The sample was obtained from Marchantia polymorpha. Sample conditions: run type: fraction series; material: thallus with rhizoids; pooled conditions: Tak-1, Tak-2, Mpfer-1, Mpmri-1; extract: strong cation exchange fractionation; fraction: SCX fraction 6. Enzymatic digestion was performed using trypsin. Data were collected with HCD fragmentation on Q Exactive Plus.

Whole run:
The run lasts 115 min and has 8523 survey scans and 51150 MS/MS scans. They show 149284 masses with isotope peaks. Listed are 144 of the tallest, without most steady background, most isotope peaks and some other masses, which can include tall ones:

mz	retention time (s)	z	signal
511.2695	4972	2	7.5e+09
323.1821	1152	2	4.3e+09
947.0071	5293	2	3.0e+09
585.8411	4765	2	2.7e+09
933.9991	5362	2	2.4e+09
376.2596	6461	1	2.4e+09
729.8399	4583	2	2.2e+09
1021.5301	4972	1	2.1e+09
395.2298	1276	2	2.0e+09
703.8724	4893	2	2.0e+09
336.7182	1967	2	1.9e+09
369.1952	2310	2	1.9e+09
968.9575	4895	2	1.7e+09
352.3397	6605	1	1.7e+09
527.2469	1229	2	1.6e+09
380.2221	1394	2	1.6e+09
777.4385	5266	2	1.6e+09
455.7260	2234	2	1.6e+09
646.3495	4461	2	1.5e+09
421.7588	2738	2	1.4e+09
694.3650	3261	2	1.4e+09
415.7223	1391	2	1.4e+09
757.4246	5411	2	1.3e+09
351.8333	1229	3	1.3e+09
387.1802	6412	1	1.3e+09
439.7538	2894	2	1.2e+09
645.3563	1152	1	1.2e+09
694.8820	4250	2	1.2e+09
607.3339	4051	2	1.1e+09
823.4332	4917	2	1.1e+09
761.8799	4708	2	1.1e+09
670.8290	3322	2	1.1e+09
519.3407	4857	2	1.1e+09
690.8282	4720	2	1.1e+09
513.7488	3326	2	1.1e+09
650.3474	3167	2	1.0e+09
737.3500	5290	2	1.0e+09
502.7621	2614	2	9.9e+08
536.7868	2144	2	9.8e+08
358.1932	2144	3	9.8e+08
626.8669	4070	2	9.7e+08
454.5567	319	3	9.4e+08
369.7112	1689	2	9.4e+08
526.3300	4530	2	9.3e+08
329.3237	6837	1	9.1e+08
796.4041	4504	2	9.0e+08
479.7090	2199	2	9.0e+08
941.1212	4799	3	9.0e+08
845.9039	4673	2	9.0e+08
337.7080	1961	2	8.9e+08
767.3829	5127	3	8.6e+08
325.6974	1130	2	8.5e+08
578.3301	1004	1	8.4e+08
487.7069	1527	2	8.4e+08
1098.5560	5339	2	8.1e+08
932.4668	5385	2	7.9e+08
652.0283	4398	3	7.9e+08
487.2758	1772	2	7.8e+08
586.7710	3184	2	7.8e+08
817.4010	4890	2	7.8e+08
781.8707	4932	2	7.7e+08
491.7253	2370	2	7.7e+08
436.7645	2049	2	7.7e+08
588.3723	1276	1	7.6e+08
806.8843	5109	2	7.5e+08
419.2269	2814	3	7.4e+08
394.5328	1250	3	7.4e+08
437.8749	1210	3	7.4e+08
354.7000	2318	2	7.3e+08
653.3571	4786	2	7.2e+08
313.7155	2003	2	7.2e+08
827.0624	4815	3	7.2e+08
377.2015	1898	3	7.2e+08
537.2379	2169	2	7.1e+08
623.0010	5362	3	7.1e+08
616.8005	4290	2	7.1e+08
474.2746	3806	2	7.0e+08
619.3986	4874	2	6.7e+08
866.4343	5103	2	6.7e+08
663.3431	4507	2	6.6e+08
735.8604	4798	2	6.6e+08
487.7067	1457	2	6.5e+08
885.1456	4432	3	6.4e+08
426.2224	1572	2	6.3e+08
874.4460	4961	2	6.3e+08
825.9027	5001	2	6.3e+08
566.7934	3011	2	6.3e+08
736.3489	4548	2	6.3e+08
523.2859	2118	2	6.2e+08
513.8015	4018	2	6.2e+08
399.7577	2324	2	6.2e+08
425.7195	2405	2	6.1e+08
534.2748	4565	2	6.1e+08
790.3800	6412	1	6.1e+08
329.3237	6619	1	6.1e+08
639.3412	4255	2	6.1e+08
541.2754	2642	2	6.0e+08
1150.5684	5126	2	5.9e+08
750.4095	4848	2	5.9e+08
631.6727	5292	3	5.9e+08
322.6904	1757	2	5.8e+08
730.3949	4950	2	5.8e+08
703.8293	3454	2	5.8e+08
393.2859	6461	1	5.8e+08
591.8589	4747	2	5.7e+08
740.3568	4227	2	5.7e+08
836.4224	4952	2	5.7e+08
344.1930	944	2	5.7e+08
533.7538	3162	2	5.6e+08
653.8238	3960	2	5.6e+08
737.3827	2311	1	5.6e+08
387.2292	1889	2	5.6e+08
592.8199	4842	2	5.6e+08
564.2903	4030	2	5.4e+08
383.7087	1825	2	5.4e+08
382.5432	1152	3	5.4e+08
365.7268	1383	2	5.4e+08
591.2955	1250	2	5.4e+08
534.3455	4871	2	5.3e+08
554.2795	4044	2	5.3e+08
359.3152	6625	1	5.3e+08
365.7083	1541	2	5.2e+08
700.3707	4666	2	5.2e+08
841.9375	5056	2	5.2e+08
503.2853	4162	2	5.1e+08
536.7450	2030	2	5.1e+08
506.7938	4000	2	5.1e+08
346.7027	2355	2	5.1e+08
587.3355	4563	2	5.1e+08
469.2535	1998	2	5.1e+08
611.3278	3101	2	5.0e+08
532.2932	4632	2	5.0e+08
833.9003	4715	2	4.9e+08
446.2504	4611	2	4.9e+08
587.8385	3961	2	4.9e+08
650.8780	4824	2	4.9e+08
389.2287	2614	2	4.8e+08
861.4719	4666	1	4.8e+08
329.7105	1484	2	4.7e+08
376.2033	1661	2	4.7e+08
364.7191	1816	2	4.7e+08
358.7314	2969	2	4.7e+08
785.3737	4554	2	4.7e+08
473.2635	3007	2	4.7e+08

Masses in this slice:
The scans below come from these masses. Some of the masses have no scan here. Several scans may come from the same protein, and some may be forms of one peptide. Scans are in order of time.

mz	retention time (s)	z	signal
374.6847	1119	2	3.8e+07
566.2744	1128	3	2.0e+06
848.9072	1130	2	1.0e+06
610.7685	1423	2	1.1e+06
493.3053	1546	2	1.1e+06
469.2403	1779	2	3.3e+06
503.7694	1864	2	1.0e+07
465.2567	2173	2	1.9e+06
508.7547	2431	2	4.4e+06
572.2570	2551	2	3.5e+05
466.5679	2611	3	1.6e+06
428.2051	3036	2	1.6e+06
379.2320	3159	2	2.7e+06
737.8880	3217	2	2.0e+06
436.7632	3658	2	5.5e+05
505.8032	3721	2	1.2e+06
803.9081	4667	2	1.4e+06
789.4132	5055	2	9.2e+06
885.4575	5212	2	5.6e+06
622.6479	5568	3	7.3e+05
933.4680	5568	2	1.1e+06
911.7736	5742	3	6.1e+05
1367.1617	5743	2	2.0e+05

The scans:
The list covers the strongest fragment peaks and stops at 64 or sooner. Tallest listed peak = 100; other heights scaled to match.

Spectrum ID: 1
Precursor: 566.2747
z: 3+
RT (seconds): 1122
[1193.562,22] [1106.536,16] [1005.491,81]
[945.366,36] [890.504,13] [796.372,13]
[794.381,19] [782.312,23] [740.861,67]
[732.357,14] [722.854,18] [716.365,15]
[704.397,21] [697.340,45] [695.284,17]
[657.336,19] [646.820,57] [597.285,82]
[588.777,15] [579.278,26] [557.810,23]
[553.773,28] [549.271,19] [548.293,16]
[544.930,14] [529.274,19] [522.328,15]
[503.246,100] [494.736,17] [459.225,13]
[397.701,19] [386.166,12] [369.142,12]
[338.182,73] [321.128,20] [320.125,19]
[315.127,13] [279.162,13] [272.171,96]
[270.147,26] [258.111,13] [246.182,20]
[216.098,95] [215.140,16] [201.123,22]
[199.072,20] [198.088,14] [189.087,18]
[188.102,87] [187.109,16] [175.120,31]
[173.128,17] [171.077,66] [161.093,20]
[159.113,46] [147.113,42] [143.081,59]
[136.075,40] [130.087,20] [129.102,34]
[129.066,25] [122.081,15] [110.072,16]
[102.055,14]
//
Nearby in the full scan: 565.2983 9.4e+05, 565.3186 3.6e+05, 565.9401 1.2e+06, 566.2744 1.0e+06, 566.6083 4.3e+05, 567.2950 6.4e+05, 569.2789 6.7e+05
Fragment assignments: 175.12: y1, 272.17: y2, 529.27: y4, 657.34: y5, 794.38: y6, 397.70: y6^2, 1005.49: y8, 1106.54: y9, 553.77: y9^2, 1193.56: y10, 597.29: y10^2, 646.82: y11^2, 697.34: y12^2, 740.86: y13^2, 216.10: b2, 503.25: b5, 494.74: y8-17^2, 588.78: y10-17^2, 732.36: y13-17^2, 198.09: b2-18, 199.07: b2-17, 386.17: b4-18, 188.10: a2, 159.11: int(VS-28), 161.09: int(TS-28), 171.08: int(TS-18), 173.13: int(TV-28), 187.11: int(VS), 189.09: int(TS), 201.12: int(TV), 258.11: int(QE), 102.06: Imm-E, 110.07: Imm-H
Top candidate: NTSTVSTPNHQQEPR picked at isotope +1 (high, 99%)

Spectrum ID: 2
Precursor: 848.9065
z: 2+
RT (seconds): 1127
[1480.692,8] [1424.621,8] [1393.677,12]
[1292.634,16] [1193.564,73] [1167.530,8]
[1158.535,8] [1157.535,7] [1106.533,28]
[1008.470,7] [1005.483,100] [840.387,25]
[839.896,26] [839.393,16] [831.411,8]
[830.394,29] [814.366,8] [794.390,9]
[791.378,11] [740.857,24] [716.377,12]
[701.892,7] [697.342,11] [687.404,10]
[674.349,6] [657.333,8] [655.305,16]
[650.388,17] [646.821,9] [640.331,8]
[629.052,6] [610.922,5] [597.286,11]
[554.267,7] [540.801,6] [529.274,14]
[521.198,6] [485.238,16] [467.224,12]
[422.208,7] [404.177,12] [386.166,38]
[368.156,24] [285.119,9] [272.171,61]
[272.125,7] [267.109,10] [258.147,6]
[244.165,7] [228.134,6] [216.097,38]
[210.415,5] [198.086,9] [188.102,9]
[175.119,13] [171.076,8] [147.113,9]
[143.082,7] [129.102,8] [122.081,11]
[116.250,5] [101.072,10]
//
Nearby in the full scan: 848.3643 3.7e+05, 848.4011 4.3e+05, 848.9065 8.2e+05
Fragment assignments: 175.12: y1, 272.17: y2, 529.27: y4, 657.33: y5, 794.39: y6, 1005.48: y8, 1106.53: y9, 1193.56: y10, 597.29: y10^2, 1292.63: y11, 646.82: y11^2, 1393.68: y12, 697.34: y12^2, 740.86: y13^2, 791.38: y14^2, 216.10: b2, 404.18: b4, 1167.53: b11, 198.09: b2-18, 285.12: b3-18, 386.17: b4-18, 485.24: b5-18, 188.10: a2, 839.39: precursor-18^2, 839.90: precursor-17^2, 101.07: Imm-Q
Top candidate: NTSTVSTPNHQQEPR picked at isotope +1 (high, 99%)

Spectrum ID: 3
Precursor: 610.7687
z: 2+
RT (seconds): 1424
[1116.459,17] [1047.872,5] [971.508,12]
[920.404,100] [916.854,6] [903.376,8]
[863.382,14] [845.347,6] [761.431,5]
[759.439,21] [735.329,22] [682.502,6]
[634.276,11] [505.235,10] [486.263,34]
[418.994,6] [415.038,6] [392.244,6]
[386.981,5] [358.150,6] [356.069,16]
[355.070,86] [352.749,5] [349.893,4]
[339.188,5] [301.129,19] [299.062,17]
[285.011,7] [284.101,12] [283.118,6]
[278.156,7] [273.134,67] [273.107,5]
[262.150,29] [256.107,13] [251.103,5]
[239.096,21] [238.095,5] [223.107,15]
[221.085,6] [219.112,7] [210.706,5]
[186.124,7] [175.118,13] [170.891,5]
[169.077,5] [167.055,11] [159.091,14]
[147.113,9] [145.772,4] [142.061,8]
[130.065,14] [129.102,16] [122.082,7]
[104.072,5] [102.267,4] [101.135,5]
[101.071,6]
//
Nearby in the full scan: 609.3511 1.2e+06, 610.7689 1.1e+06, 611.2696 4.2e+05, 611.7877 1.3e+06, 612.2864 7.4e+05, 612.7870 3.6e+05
Fragment assignments: 175.12: y1, 262.15: y2, 505.24: y4, 634.28: y5, 735.33: y6, 863.38: y7, 920.40: y8, 301.13: b2, 358.15: b3, 903.38: y8-17, 283.12: b2-18, 284.10: b2-17, 273.13: a2, 101.07: Imm-Q, 159.09: Imm-W
Top candidate: NWGQTEQDSR (high, 99%)

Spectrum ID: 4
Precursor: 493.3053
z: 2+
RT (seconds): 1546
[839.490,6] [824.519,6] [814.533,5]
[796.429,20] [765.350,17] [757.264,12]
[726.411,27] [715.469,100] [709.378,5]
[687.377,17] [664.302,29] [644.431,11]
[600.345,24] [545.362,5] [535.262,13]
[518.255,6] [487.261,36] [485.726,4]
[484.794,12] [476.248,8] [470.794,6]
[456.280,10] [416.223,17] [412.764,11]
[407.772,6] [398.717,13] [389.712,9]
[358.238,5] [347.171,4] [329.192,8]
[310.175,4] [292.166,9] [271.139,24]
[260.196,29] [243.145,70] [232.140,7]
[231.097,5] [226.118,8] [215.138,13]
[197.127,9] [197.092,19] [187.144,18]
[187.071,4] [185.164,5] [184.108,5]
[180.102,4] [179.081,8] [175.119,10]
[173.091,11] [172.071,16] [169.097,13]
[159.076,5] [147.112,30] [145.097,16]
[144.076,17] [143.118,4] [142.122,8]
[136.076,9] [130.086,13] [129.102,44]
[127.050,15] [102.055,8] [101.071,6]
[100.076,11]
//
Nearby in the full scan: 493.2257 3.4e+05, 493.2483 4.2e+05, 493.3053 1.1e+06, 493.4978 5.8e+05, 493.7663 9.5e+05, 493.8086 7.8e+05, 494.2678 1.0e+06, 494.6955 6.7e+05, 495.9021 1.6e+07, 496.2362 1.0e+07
Fragment assignments: 147.11: y1, 260.20: y2, 715.47: y6, 358.24: y6^2, 814.53: y7, 407.77: y7^2, 172.07: b2, 271.14: b3, 726.41: b7, 839.49: b8, 129.10: y1-18, 130.09: y1-17, 144.08: a2, 243.15: a3, 484.79: precursor-17^2, 456.28: int(VEVK), 102.06: Imm-E
Top candidate: NGVVEVKIK (very low, 30%)

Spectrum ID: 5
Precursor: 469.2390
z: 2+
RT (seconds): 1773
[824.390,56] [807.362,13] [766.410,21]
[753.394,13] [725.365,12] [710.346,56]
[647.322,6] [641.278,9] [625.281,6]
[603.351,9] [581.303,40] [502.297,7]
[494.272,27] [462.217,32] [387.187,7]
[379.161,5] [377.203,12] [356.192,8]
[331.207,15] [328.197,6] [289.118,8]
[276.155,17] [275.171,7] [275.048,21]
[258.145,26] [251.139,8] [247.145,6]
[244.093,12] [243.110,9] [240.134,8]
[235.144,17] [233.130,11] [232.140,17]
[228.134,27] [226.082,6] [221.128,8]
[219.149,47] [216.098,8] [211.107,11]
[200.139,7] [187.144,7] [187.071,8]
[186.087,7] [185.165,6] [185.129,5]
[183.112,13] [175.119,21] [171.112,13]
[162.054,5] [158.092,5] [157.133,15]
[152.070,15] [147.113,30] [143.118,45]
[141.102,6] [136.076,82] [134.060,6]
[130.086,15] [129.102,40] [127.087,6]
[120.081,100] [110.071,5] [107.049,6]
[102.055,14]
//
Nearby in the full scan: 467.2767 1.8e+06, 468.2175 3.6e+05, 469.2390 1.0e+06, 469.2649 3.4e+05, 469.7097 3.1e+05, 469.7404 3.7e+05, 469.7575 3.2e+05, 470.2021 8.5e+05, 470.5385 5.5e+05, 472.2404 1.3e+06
Fragment assignments: 175.12: y1, 232.14: y2, 331.21: y3, 494.27: y4, 581.30: y5, 710.35: y6, 824.39: y7, 228.13: b2, 158.09: y1-17, 807.36: y7-17, 211.11: b2-17, 200.14: a2, 102.06: Imm-E, 136.08: Imm-Y
Top candidate: INESYVGR (high, 99%)

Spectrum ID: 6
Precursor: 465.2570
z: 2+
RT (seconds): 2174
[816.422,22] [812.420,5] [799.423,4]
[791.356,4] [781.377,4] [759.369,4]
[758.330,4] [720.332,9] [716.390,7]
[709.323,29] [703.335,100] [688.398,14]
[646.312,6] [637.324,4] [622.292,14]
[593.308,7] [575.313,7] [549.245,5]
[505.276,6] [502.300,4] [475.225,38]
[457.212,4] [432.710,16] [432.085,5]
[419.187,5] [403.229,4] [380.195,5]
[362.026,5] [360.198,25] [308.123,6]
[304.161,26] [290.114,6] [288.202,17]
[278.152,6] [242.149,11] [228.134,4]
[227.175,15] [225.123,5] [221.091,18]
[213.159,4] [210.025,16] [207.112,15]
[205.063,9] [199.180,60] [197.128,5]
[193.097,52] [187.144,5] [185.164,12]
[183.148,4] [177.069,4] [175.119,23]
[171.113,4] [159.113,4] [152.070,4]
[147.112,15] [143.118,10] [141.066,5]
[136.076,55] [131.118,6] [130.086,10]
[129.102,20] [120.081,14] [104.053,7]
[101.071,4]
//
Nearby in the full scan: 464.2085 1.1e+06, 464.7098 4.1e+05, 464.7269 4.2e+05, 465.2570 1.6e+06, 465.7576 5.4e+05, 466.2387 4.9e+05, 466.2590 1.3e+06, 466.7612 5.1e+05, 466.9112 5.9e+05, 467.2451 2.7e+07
Fragment assignments: 175.12: y1, 304.16: y2, 419.19: y3, 646.31: y6, 703.34: y7, 816.42: y8, 227.18: b2, 199.18: a2, 228.13: int(LGG)
Top candidate: ILGGAVDER (fairly high, 95%)

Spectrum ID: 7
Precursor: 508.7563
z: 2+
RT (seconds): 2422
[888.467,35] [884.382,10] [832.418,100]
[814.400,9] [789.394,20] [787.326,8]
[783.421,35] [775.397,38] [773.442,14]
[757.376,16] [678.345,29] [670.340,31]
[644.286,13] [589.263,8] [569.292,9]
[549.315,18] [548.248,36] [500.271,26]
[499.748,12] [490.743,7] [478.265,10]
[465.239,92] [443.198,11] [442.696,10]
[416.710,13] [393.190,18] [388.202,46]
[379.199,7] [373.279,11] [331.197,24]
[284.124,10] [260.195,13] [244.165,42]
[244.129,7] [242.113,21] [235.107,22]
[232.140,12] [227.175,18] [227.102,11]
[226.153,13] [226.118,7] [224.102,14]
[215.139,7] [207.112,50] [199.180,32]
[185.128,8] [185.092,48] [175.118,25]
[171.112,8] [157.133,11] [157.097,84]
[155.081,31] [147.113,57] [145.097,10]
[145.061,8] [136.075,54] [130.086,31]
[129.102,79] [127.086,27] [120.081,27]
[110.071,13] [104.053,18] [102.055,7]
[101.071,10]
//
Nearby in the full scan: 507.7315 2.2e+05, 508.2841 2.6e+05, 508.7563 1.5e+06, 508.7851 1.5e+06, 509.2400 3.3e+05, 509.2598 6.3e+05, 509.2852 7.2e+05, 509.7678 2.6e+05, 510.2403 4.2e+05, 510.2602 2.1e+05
Fragment assignments: 147.11: y1, 244.17: y2, 331.20: y3, 478.27: y4, 678.35: y6, 775.40: y7, 388.20: y7^2, 832.42: y8, 416.71: y8^2, 465.24: y9^2, 185.09: b2, 242.11: b3, 129.10: y1-18, 130.09: y1-17, 226.15: y2-18, 379.20: y7-18^2, 814.40: y8-18, 224.10: b3-18, 157.10: a2, 499.75: precursor-18^2, 127.09: int(PG-28), 155.08: int(PG), 207.11: int(FS-28), 227.10: int(PE), 235.11: int(FS), 284.12: int(GPE), 102.06: Imm-E, 120.08: Imm-F
Top candidate: SPGPEAFSPK (high, 99%)
Likely also present: KDEGVDLLK, charge 2, m/z 508.79; its peaks: 244.13: b2, 260.20: y2, 373.28: y3, 644.29: b6, 757.38: b7, 773.44: y7, 888.47: y8

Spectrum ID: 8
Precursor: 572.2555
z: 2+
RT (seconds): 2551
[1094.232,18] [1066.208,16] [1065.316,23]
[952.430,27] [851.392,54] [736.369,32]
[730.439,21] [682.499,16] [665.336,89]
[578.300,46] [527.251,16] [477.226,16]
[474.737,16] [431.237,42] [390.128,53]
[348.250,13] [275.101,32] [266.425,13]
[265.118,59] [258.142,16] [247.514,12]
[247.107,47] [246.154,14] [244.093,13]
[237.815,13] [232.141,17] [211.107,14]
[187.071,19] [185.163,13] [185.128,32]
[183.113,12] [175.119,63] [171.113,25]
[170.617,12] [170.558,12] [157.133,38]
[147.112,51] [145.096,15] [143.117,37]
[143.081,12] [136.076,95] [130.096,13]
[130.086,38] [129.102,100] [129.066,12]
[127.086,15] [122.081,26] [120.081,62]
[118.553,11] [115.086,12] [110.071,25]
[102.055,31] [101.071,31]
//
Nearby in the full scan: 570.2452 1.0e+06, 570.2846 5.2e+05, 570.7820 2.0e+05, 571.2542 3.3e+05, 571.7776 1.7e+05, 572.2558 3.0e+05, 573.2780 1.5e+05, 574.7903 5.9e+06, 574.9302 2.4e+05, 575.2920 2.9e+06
Fragment assignments: 175.12: y1, 246.15: y2, 431.24: y4, 578.30: y5, 665.34: y6, 736.37: y7, 851.39: y8, 275.10: b2-18, 390.13: b3-18, 102.06: a1, 265.12: a2, 187.07: int(DA), 120.08: Imm-F, 136.08: Imm-Y
Top candidate: EYDASFANAR (high, 99%)

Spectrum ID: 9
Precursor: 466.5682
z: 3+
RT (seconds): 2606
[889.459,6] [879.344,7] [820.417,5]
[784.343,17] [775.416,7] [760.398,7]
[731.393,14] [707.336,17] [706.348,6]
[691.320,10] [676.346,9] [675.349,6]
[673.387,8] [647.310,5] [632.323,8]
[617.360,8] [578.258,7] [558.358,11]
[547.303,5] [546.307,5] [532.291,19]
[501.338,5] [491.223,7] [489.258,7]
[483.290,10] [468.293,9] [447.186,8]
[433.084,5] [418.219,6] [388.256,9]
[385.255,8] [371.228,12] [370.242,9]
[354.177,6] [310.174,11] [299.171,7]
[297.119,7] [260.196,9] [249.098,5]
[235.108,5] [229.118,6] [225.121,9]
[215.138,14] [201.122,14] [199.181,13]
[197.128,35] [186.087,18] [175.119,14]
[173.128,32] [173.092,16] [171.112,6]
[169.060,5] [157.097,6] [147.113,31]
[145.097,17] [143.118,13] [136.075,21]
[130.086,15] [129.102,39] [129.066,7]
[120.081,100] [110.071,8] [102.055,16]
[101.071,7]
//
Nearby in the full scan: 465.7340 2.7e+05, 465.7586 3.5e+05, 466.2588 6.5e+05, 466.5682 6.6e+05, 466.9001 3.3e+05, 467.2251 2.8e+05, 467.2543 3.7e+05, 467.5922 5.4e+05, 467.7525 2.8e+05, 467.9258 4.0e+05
Fragment assignments: 147.11: y1, 260.20: y2, 388.26: y3, 501.34: y4, 558.36: y5, 673.39: y6, 889.46: y8, 129.10: y1-18, 130.09: y1-17, 370.24: y3-18, 371.23: y3-17, 225.12: b2-18, 491.22: b4-18, 578.26: b5-18, 879.34: b8-18, 102.06: a1, 215.14: a2, 299.17: int(GLQ), 101.07: Imm-Q, 110.07: Imm-H
Top candidate: ELEHSEDGLQLK (high, 99%)

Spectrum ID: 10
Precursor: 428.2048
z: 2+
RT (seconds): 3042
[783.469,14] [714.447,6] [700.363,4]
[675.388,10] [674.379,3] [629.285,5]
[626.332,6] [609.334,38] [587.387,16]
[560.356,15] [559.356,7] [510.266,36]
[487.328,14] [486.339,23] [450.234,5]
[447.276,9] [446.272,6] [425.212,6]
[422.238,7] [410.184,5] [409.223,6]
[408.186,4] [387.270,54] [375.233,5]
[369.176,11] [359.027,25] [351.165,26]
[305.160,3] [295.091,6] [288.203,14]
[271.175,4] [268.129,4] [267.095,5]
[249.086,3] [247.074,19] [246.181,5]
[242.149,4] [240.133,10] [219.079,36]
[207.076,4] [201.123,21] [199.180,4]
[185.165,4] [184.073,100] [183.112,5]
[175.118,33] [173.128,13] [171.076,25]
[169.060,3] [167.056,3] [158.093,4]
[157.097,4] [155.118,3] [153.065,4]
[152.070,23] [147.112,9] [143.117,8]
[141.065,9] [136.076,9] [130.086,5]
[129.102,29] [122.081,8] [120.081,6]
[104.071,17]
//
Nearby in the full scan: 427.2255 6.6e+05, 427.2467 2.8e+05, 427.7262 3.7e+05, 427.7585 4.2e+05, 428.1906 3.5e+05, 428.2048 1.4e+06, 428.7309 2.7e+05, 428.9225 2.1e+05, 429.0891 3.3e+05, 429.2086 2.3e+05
Fragment assignments: 175.12: y1, 409.22: y3, 510.27: y4, 609.33: y5, 247.07: b2, 158.09: y1-17, 305.16: y2-17, 219.08: a2, 120.08: Imm-F
Top candidate: DMVTSFR (medium, 70%)

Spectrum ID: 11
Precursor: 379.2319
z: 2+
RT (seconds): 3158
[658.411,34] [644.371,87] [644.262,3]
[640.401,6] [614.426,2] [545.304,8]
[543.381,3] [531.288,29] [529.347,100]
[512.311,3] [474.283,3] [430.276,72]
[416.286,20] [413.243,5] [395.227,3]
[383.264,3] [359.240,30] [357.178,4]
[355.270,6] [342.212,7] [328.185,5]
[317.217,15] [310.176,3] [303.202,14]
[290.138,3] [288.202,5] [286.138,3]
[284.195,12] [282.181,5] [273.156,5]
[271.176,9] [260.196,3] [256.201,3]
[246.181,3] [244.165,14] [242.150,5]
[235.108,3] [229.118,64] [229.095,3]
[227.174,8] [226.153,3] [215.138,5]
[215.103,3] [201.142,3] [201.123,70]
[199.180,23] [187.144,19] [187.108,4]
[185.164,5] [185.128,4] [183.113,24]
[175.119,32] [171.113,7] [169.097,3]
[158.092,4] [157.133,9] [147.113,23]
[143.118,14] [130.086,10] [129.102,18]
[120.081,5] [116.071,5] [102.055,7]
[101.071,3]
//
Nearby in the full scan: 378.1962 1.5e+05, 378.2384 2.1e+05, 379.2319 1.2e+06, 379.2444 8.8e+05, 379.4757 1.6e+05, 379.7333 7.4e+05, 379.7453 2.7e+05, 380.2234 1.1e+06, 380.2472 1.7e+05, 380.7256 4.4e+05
Fragment assignments: 175.12: y1, 288.20: y2, 359.24: y3, 430.28: y4, 529.35: y5, 644.37: y6, 229.12: b2, 328.19: b3, 158.09: y1-17, 271.18: y2-17, 342.21: y3-17, 310.18: b3-18, 201.12: a2, 143.12: int(VA-28), 157.13: int(AL-28), 171.11: int(VA), 185.13: int(AL), 187.11: int(DV-28), 215.10: int(DV), 242.15: int(VAA), 286.14: int(DVA), 357.18: int(DVAA)
Top candidate: LDVAALR (low, 50%) or IDVAALR (low, 50%)

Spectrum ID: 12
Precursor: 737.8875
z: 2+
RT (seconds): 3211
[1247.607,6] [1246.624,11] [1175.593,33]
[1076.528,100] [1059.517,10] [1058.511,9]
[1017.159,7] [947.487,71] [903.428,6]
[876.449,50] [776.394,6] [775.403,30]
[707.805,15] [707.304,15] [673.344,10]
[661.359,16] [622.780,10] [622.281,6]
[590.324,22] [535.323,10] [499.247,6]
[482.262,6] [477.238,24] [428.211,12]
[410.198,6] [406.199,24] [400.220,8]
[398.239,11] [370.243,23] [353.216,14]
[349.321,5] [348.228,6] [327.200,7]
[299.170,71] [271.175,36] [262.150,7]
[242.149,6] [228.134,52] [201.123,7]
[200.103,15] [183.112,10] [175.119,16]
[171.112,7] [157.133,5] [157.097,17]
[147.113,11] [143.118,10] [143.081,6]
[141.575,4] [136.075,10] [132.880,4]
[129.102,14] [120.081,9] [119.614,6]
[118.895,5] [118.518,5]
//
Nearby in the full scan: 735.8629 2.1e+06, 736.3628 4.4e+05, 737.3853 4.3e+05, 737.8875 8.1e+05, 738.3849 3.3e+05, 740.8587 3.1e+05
Fragment assignments: 175.12: y1, 262.15: y2, 406.20: y4, 477.24: y5, 590.32: y6, 661.36: y7, 775.40: y8, 876.45: y9, 947.49: y10, 1076.53: y11, 1175.59: y12, 1246.62: y13, 157.10: b2, 228.13: b3, 299.17: b4, 398.24: b5, 1058.51: y11-18, 129.10: a2, 271.18: a4, 370.24: a5, 143.08: int(AA), 143.12: int(AV-28), 171.11: int(AV), 200.10: int(GAA), 242.15: int(AAV), 400.22: int(TNAL), 1059.52: y11-18 M+1
Top candidate: VGAAVEATNALAGSSR picked at isotope +1 (high, 99%)

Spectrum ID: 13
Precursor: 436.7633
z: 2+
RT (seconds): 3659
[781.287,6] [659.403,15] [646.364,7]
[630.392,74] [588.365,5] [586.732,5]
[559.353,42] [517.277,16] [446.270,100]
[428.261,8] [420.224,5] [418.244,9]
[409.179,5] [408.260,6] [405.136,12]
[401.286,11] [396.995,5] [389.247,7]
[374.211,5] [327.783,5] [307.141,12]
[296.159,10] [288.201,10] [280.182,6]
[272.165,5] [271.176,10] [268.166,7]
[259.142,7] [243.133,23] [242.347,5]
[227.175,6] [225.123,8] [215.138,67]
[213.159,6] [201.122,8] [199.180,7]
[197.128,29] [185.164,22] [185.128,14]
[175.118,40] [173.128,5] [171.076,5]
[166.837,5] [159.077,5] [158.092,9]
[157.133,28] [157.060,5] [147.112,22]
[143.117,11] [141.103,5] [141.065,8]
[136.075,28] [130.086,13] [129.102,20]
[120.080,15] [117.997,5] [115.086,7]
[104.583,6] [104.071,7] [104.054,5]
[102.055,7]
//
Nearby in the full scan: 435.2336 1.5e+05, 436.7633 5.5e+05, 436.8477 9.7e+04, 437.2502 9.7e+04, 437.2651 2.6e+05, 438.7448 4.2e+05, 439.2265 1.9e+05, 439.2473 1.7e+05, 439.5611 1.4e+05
Fragment assignments: 175.12: y1, 288.20: y2, 389.25: y3, 446.27: y4, 559.35: y5, 280.18: y5^2, 630.39: y6, 243.13: b2, 158.09: y1-17, 271.18: y2-17, 428.26: y4-18, 225.12: b2-18, 296.16: b3-18, 102.06: a1, 215.14: a2, 141.07: int(GT-18), 157.13: int(LA-28), 159.08: int(GT), 185.13: int(LA)
Top candidate: ELALGTLR (high, 99%)

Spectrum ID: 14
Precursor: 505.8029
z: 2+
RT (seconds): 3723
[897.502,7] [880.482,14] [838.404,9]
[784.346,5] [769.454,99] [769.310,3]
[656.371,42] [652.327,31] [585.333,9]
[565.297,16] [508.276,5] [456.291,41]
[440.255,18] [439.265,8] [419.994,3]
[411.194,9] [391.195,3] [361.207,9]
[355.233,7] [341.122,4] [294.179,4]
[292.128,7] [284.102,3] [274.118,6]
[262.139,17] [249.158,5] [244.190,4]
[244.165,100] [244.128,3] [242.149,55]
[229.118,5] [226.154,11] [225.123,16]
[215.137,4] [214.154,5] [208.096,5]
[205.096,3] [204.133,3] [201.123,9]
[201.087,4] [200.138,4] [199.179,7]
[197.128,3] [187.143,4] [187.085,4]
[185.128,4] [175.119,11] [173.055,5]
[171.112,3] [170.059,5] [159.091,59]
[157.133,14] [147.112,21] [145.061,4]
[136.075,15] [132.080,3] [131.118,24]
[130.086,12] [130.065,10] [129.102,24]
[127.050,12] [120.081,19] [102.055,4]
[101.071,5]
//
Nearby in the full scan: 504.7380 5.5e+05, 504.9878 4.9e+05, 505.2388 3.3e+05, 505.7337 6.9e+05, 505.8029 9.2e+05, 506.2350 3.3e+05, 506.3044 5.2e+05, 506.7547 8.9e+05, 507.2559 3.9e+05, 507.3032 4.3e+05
Fragment assignments: 175.12: y1, 456.29: y4, 585.33: y5, 656.37: y6, 769.45: y7, 242.15: b2, 355.23: b3, 439.27: y4-17, 880.48: y8-17, 440.26: y8-18^2, 225.12: b2-17, 214.15: a2, 101.07: Imm-Q, 102.06: Imm-E
Top candidate: IQLAEPALR (high, 99%)
Likely also present: GDWSGFVDK, charge 2, m/z 505.73; its peaks: 147.11: y1, 173.06: b2, 262.14: y2, 361.21: y3, 508.28: y4, 565.30: y5, 652.33: y6, 838.40: y7

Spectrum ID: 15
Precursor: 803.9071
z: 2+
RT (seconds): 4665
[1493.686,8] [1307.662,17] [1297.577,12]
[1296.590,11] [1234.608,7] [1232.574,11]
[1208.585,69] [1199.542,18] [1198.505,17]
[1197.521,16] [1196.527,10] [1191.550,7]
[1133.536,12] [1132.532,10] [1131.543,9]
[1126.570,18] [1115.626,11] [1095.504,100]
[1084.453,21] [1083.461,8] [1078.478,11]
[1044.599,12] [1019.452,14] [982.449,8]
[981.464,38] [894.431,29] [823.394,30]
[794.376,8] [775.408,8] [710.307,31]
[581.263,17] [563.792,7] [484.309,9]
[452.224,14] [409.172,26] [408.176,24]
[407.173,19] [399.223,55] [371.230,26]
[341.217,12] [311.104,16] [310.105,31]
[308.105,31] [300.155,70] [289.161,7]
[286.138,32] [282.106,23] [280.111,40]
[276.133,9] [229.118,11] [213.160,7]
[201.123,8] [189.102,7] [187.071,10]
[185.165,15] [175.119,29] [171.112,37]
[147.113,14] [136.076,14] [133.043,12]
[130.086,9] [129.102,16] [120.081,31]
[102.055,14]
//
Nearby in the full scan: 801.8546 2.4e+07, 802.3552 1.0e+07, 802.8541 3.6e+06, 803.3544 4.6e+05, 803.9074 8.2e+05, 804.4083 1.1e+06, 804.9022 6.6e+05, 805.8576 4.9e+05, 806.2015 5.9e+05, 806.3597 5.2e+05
Fragment assignments: 175.12: y1, 289.16: y2, 452.22: y3, 581.26: y4, 710.31: y5, 823.39: y6, 894.43: y7, 981.46: y8, 1095.50: y9, 1208.59: y10, 1307.66: y11, 171.11: b2, 300.16: b3, 399.22: b4, 1078.48: y9-17, 1191.55: y10-17, 371.23: a4, 185.17: int(VI-28), 187.07: int(GE), 201.12: int(EV-28), 213.16: int(VI), 229.12: int(EV), 286.14: int(GEV), 102.06: Imm-E, 136.08: Imm-Y
Top candidate: IGEVINSALEEYNR (high, 99%)

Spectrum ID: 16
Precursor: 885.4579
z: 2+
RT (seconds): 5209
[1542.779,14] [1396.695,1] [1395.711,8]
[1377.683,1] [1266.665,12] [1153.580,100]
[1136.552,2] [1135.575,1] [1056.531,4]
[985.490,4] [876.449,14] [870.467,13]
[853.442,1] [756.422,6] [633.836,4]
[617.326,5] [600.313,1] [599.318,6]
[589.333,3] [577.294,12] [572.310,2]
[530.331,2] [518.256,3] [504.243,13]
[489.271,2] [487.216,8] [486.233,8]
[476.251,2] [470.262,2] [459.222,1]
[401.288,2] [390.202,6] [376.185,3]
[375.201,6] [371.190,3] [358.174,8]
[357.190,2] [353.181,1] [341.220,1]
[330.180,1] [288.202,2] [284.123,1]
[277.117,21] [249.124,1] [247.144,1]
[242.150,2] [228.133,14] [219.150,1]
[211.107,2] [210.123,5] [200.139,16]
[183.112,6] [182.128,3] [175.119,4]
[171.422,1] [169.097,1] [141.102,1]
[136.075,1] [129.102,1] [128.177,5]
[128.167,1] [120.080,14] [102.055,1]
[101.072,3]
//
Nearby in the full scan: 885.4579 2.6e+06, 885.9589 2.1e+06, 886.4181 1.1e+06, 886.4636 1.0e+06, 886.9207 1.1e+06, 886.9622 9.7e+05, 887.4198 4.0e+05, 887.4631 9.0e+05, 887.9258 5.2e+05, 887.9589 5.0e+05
Fragment assignments: 175.12: y1, 288.20: y2, 401.29: y3, 530.33: y4, 756.42: y6, 870.47: y7, 985.49: y8, 1056.53: y9, 1153.58: y10, 577.29: y10^2, 1266.67: y11, 633.84: y11^2, 1395.71: y12, 1542.78: y13, 228.13: b2, 375.20: b3, 504.24: b4, 617.33: b5, 853.44: y7-17, 1135.58: y10-18, 1136.55: y10-17, 1377.68: y12-18, 210.12: b2-18, 211.11: b2-17, 357.19: b3-18, 358.17: b3-17, 486.23: b4-18, 487.22: b4-17, 599.32: b5-18, 101.07: a1, 200.14: a2, 476.25: a4, 589.33: a5, 876.45: precursor-18^2, 141.10: int(PA-28), 169.10: int(PA), 219.15: int(VF-28), 247.14: int(VF), 249.12: int(FE-28), 277.12: int(FE), 284.12: int(PAD), 376.19: int(VFE), 390.20: int(FEL), 489.27: int(VFEL), 102.06: Imm-E, 120.08: Imm-F
Top candidate: QVFELPADNPEEILR (high, 99%)

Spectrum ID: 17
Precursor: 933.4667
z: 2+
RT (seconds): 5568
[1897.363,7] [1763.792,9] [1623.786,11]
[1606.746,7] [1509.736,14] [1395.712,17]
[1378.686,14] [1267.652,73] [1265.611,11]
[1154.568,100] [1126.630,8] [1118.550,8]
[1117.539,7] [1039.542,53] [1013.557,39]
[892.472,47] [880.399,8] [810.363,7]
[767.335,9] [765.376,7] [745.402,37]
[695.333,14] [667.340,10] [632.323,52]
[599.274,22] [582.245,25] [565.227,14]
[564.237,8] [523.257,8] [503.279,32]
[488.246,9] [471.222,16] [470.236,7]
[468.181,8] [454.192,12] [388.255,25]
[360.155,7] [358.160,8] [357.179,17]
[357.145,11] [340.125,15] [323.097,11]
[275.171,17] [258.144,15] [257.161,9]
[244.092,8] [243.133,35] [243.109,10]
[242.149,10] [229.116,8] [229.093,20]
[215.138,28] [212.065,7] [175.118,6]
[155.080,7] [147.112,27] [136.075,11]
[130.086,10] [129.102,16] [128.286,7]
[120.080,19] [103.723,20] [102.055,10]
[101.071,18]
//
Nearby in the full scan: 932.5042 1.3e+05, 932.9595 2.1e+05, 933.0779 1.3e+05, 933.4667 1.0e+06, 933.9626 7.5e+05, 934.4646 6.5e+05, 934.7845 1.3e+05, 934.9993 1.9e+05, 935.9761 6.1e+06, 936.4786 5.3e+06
Fragment assignments: 147.11: y1, 275.17: y2, 388.26: y3, 503.28: y4, 632.32: y5, 745.40: y6, 892.47: y7, 1039.54: y8, 1154.57: y9, 1267.65: y10, 1395.71: y11, 1509.74: y12, 1623.79: y13, 243.13: b2, 357.18: b3, 471.22: b4, 599.27: b5, 129.10: y1-18, 130.09: y1-17, 257.16: y2-18, 258.14: y2-17, 1378.69: y11-17, 454.19: b4-17, 582.25: b5-17, 695.33: b6-17, 810.36: b7-17, 215.14: a2, 229.09: int(NN), 229.12: int(LD), 242.15: int(QL), 243.11: int(NQ), 244.09: int(EN), 358.16: int(IED), 470.24: int(NNQL), 523.26: int(LDFF), 101.07: Imm-Q, 102.06: Imm-E, 120.08: Imm-F
Top candidate: LENNQLDFFIEDLQK (high, 99%)

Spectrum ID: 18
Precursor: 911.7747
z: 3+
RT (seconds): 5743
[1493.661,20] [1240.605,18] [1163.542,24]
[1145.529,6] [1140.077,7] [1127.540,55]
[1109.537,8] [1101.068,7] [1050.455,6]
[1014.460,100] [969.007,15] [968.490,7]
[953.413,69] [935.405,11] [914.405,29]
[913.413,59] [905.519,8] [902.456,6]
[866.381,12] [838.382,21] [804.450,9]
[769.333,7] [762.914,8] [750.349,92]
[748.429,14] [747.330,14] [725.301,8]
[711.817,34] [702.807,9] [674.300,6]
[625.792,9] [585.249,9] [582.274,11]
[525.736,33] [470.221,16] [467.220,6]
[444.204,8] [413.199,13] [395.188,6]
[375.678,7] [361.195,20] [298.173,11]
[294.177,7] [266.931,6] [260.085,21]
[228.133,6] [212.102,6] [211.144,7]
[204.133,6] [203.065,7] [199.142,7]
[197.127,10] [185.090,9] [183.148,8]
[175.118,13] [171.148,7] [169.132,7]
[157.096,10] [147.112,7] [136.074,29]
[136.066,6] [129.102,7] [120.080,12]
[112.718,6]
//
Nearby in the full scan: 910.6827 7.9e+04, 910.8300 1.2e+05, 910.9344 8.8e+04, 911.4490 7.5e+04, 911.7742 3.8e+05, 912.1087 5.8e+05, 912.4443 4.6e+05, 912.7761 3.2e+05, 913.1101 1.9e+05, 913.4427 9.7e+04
Fragment assignments: 175.12: y1, 361.20: y2, 750.35: y5, 375.68: y5^2, 913.41: y6, 1014.46: y7, 1127.54: y8, 185.09: b2, 467.22: b5, 725.30: b7, 838.38: b8, 953.41: b9, 1050.46: b10, 1163.54: b11, 1493.66: b15, 1109.54: y8-18, 935.41: b9-18, 1145.53: b11-18, 157.10: a2, 183.15: int(PL-28), 203.07: int(SD), 211.14: int(PL), 260.09: int(SDG), 298.17: int(PLS), 413.20: int(DPLS), 470.22: int(PLSDG), 136.07: Imm-Y
Top candidate: SPPGQEELDPLSDGALLTYPYEWR (high, 98%)

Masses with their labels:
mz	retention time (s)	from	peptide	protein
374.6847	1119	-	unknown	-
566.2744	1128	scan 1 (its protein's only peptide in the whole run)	NTSTVSTPNHQQEPR picked at isotope +1	Gag1-like clamp domain-containing protein (A0A176W8A1) (rests on one peptide)
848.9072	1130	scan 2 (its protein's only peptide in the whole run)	NTSTVSTPNHQQEPR picked at isotope +1	Gag1-like clamp domain-containing protein (A0A176W8A1) (rests on one peptide)
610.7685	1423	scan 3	NWGQTEQDSR	Spatacsin C-terminal domain-containing protein (A0AAF6B538)
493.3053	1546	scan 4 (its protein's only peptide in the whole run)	NGVVEVKIK (only a guess)	Gag1-like clamp domain-containing protein (A0A176W8A1), if the peptide is right (rests on one peptide)
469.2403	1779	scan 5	INESYVGR	Carotenoid cleavage dioxygenase (A0AAF6BS75)
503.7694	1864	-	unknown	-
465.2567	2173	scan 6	ILGGAVDER	Spatacsin C-terminal domain-containing protein (A0AAF6B538)
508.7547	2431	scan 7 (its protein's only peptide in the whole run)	SPGPEAFSPK	LysM domain-containing protein (A0A176VRA9) (rests on one peptide)
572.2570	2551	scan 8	EYDASFANAR	Spatacsin C-terminal domain-containing protein (A0AAF6B538)
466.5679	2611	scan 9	ELEHSEDGLQLK	Spatacsin C-terminal domain-containing protein (A0AAF6B538)
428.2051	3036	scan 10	DMVTSFR (uncertain)	Spatacsin C-terminal domain-containing protein (A0AAF6B538), if the peptide is right
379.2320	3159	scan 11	LDVAALR (I or L uncertain)	Spatacsin C-terminal domain-containing protein (A0AAF6B538)
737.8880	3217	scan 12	VGAAVEATNALAGSSR picked at isotope +1	Spatacsin C-terminal domain-containing protein (A0AAF6B538)
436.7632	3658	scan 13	ELALGTLR	Spatacsin C-terminal domain-containing protein (A0AAF6B538)
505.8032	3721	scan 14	IQLAEPALR	Spatacsin C-terminal domain-containing protein (A0AAF6B538)
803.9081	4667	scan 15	IGEVINSALEEYNR	3-methyl-2-oxobutanoate hydroxymethyltransferase (A0AAF6BMT7)
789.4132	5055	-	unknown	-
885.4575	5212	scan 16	QVFELPADNPEEILR	Diacylglycerol kinase (A0A176VKG7)
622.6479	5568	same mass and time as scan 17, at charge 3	LENNQLDFFIEDLQK	3-methyl-2-oxobutanoate hydroxymethyltransferase (A0AAF6BMT7)
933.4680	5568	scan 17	LENNQLDFFIEDLQK	3-methyl-2-oxobutanoate hydroxymethyltransferase (A0AAF6BMT7)
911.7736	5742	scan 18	SPPGQEELDPLSDGALLTYPYEWR	Carotenoid cleavage dioxygenase (A0AAF6BS75)
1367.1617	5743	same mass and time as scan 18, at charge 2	SPPGQEELDPLSDGALLTYPYEWR	Carotenoid cleavage dioxygenase (A0AAF6BS75)

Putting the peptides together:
- Scans 3, 6, 8, 9, 11, 12, 13 and 14: 8 peptides of Spatacsin C-terminal domain-containing protein (Mp_4g01220, A0AAF6B538). These scans cover residues 284-293, 376-387, 856-864, 1340-1347, 1725-1734, 2049-2055, 2357-2372 and 2584-2592 of its 3496 residues. Scan 10 may belong here too.
- Scans 5 and 18: 2 peptides of Carotenoid cleavage dioxygenase (Mp_6g15090, A0AAF6BS75). These scans cover residues 477-500 and 525-532 of its 653 residues.
- Scans 15 and 17: 2 peptides of 3-methyl-2-oxobutanoate hydroxymethyltransferase (Mp_6g02560, A0AAF6BMT7). These scans cover residues 327-340 and 357-371 of its 401 residues.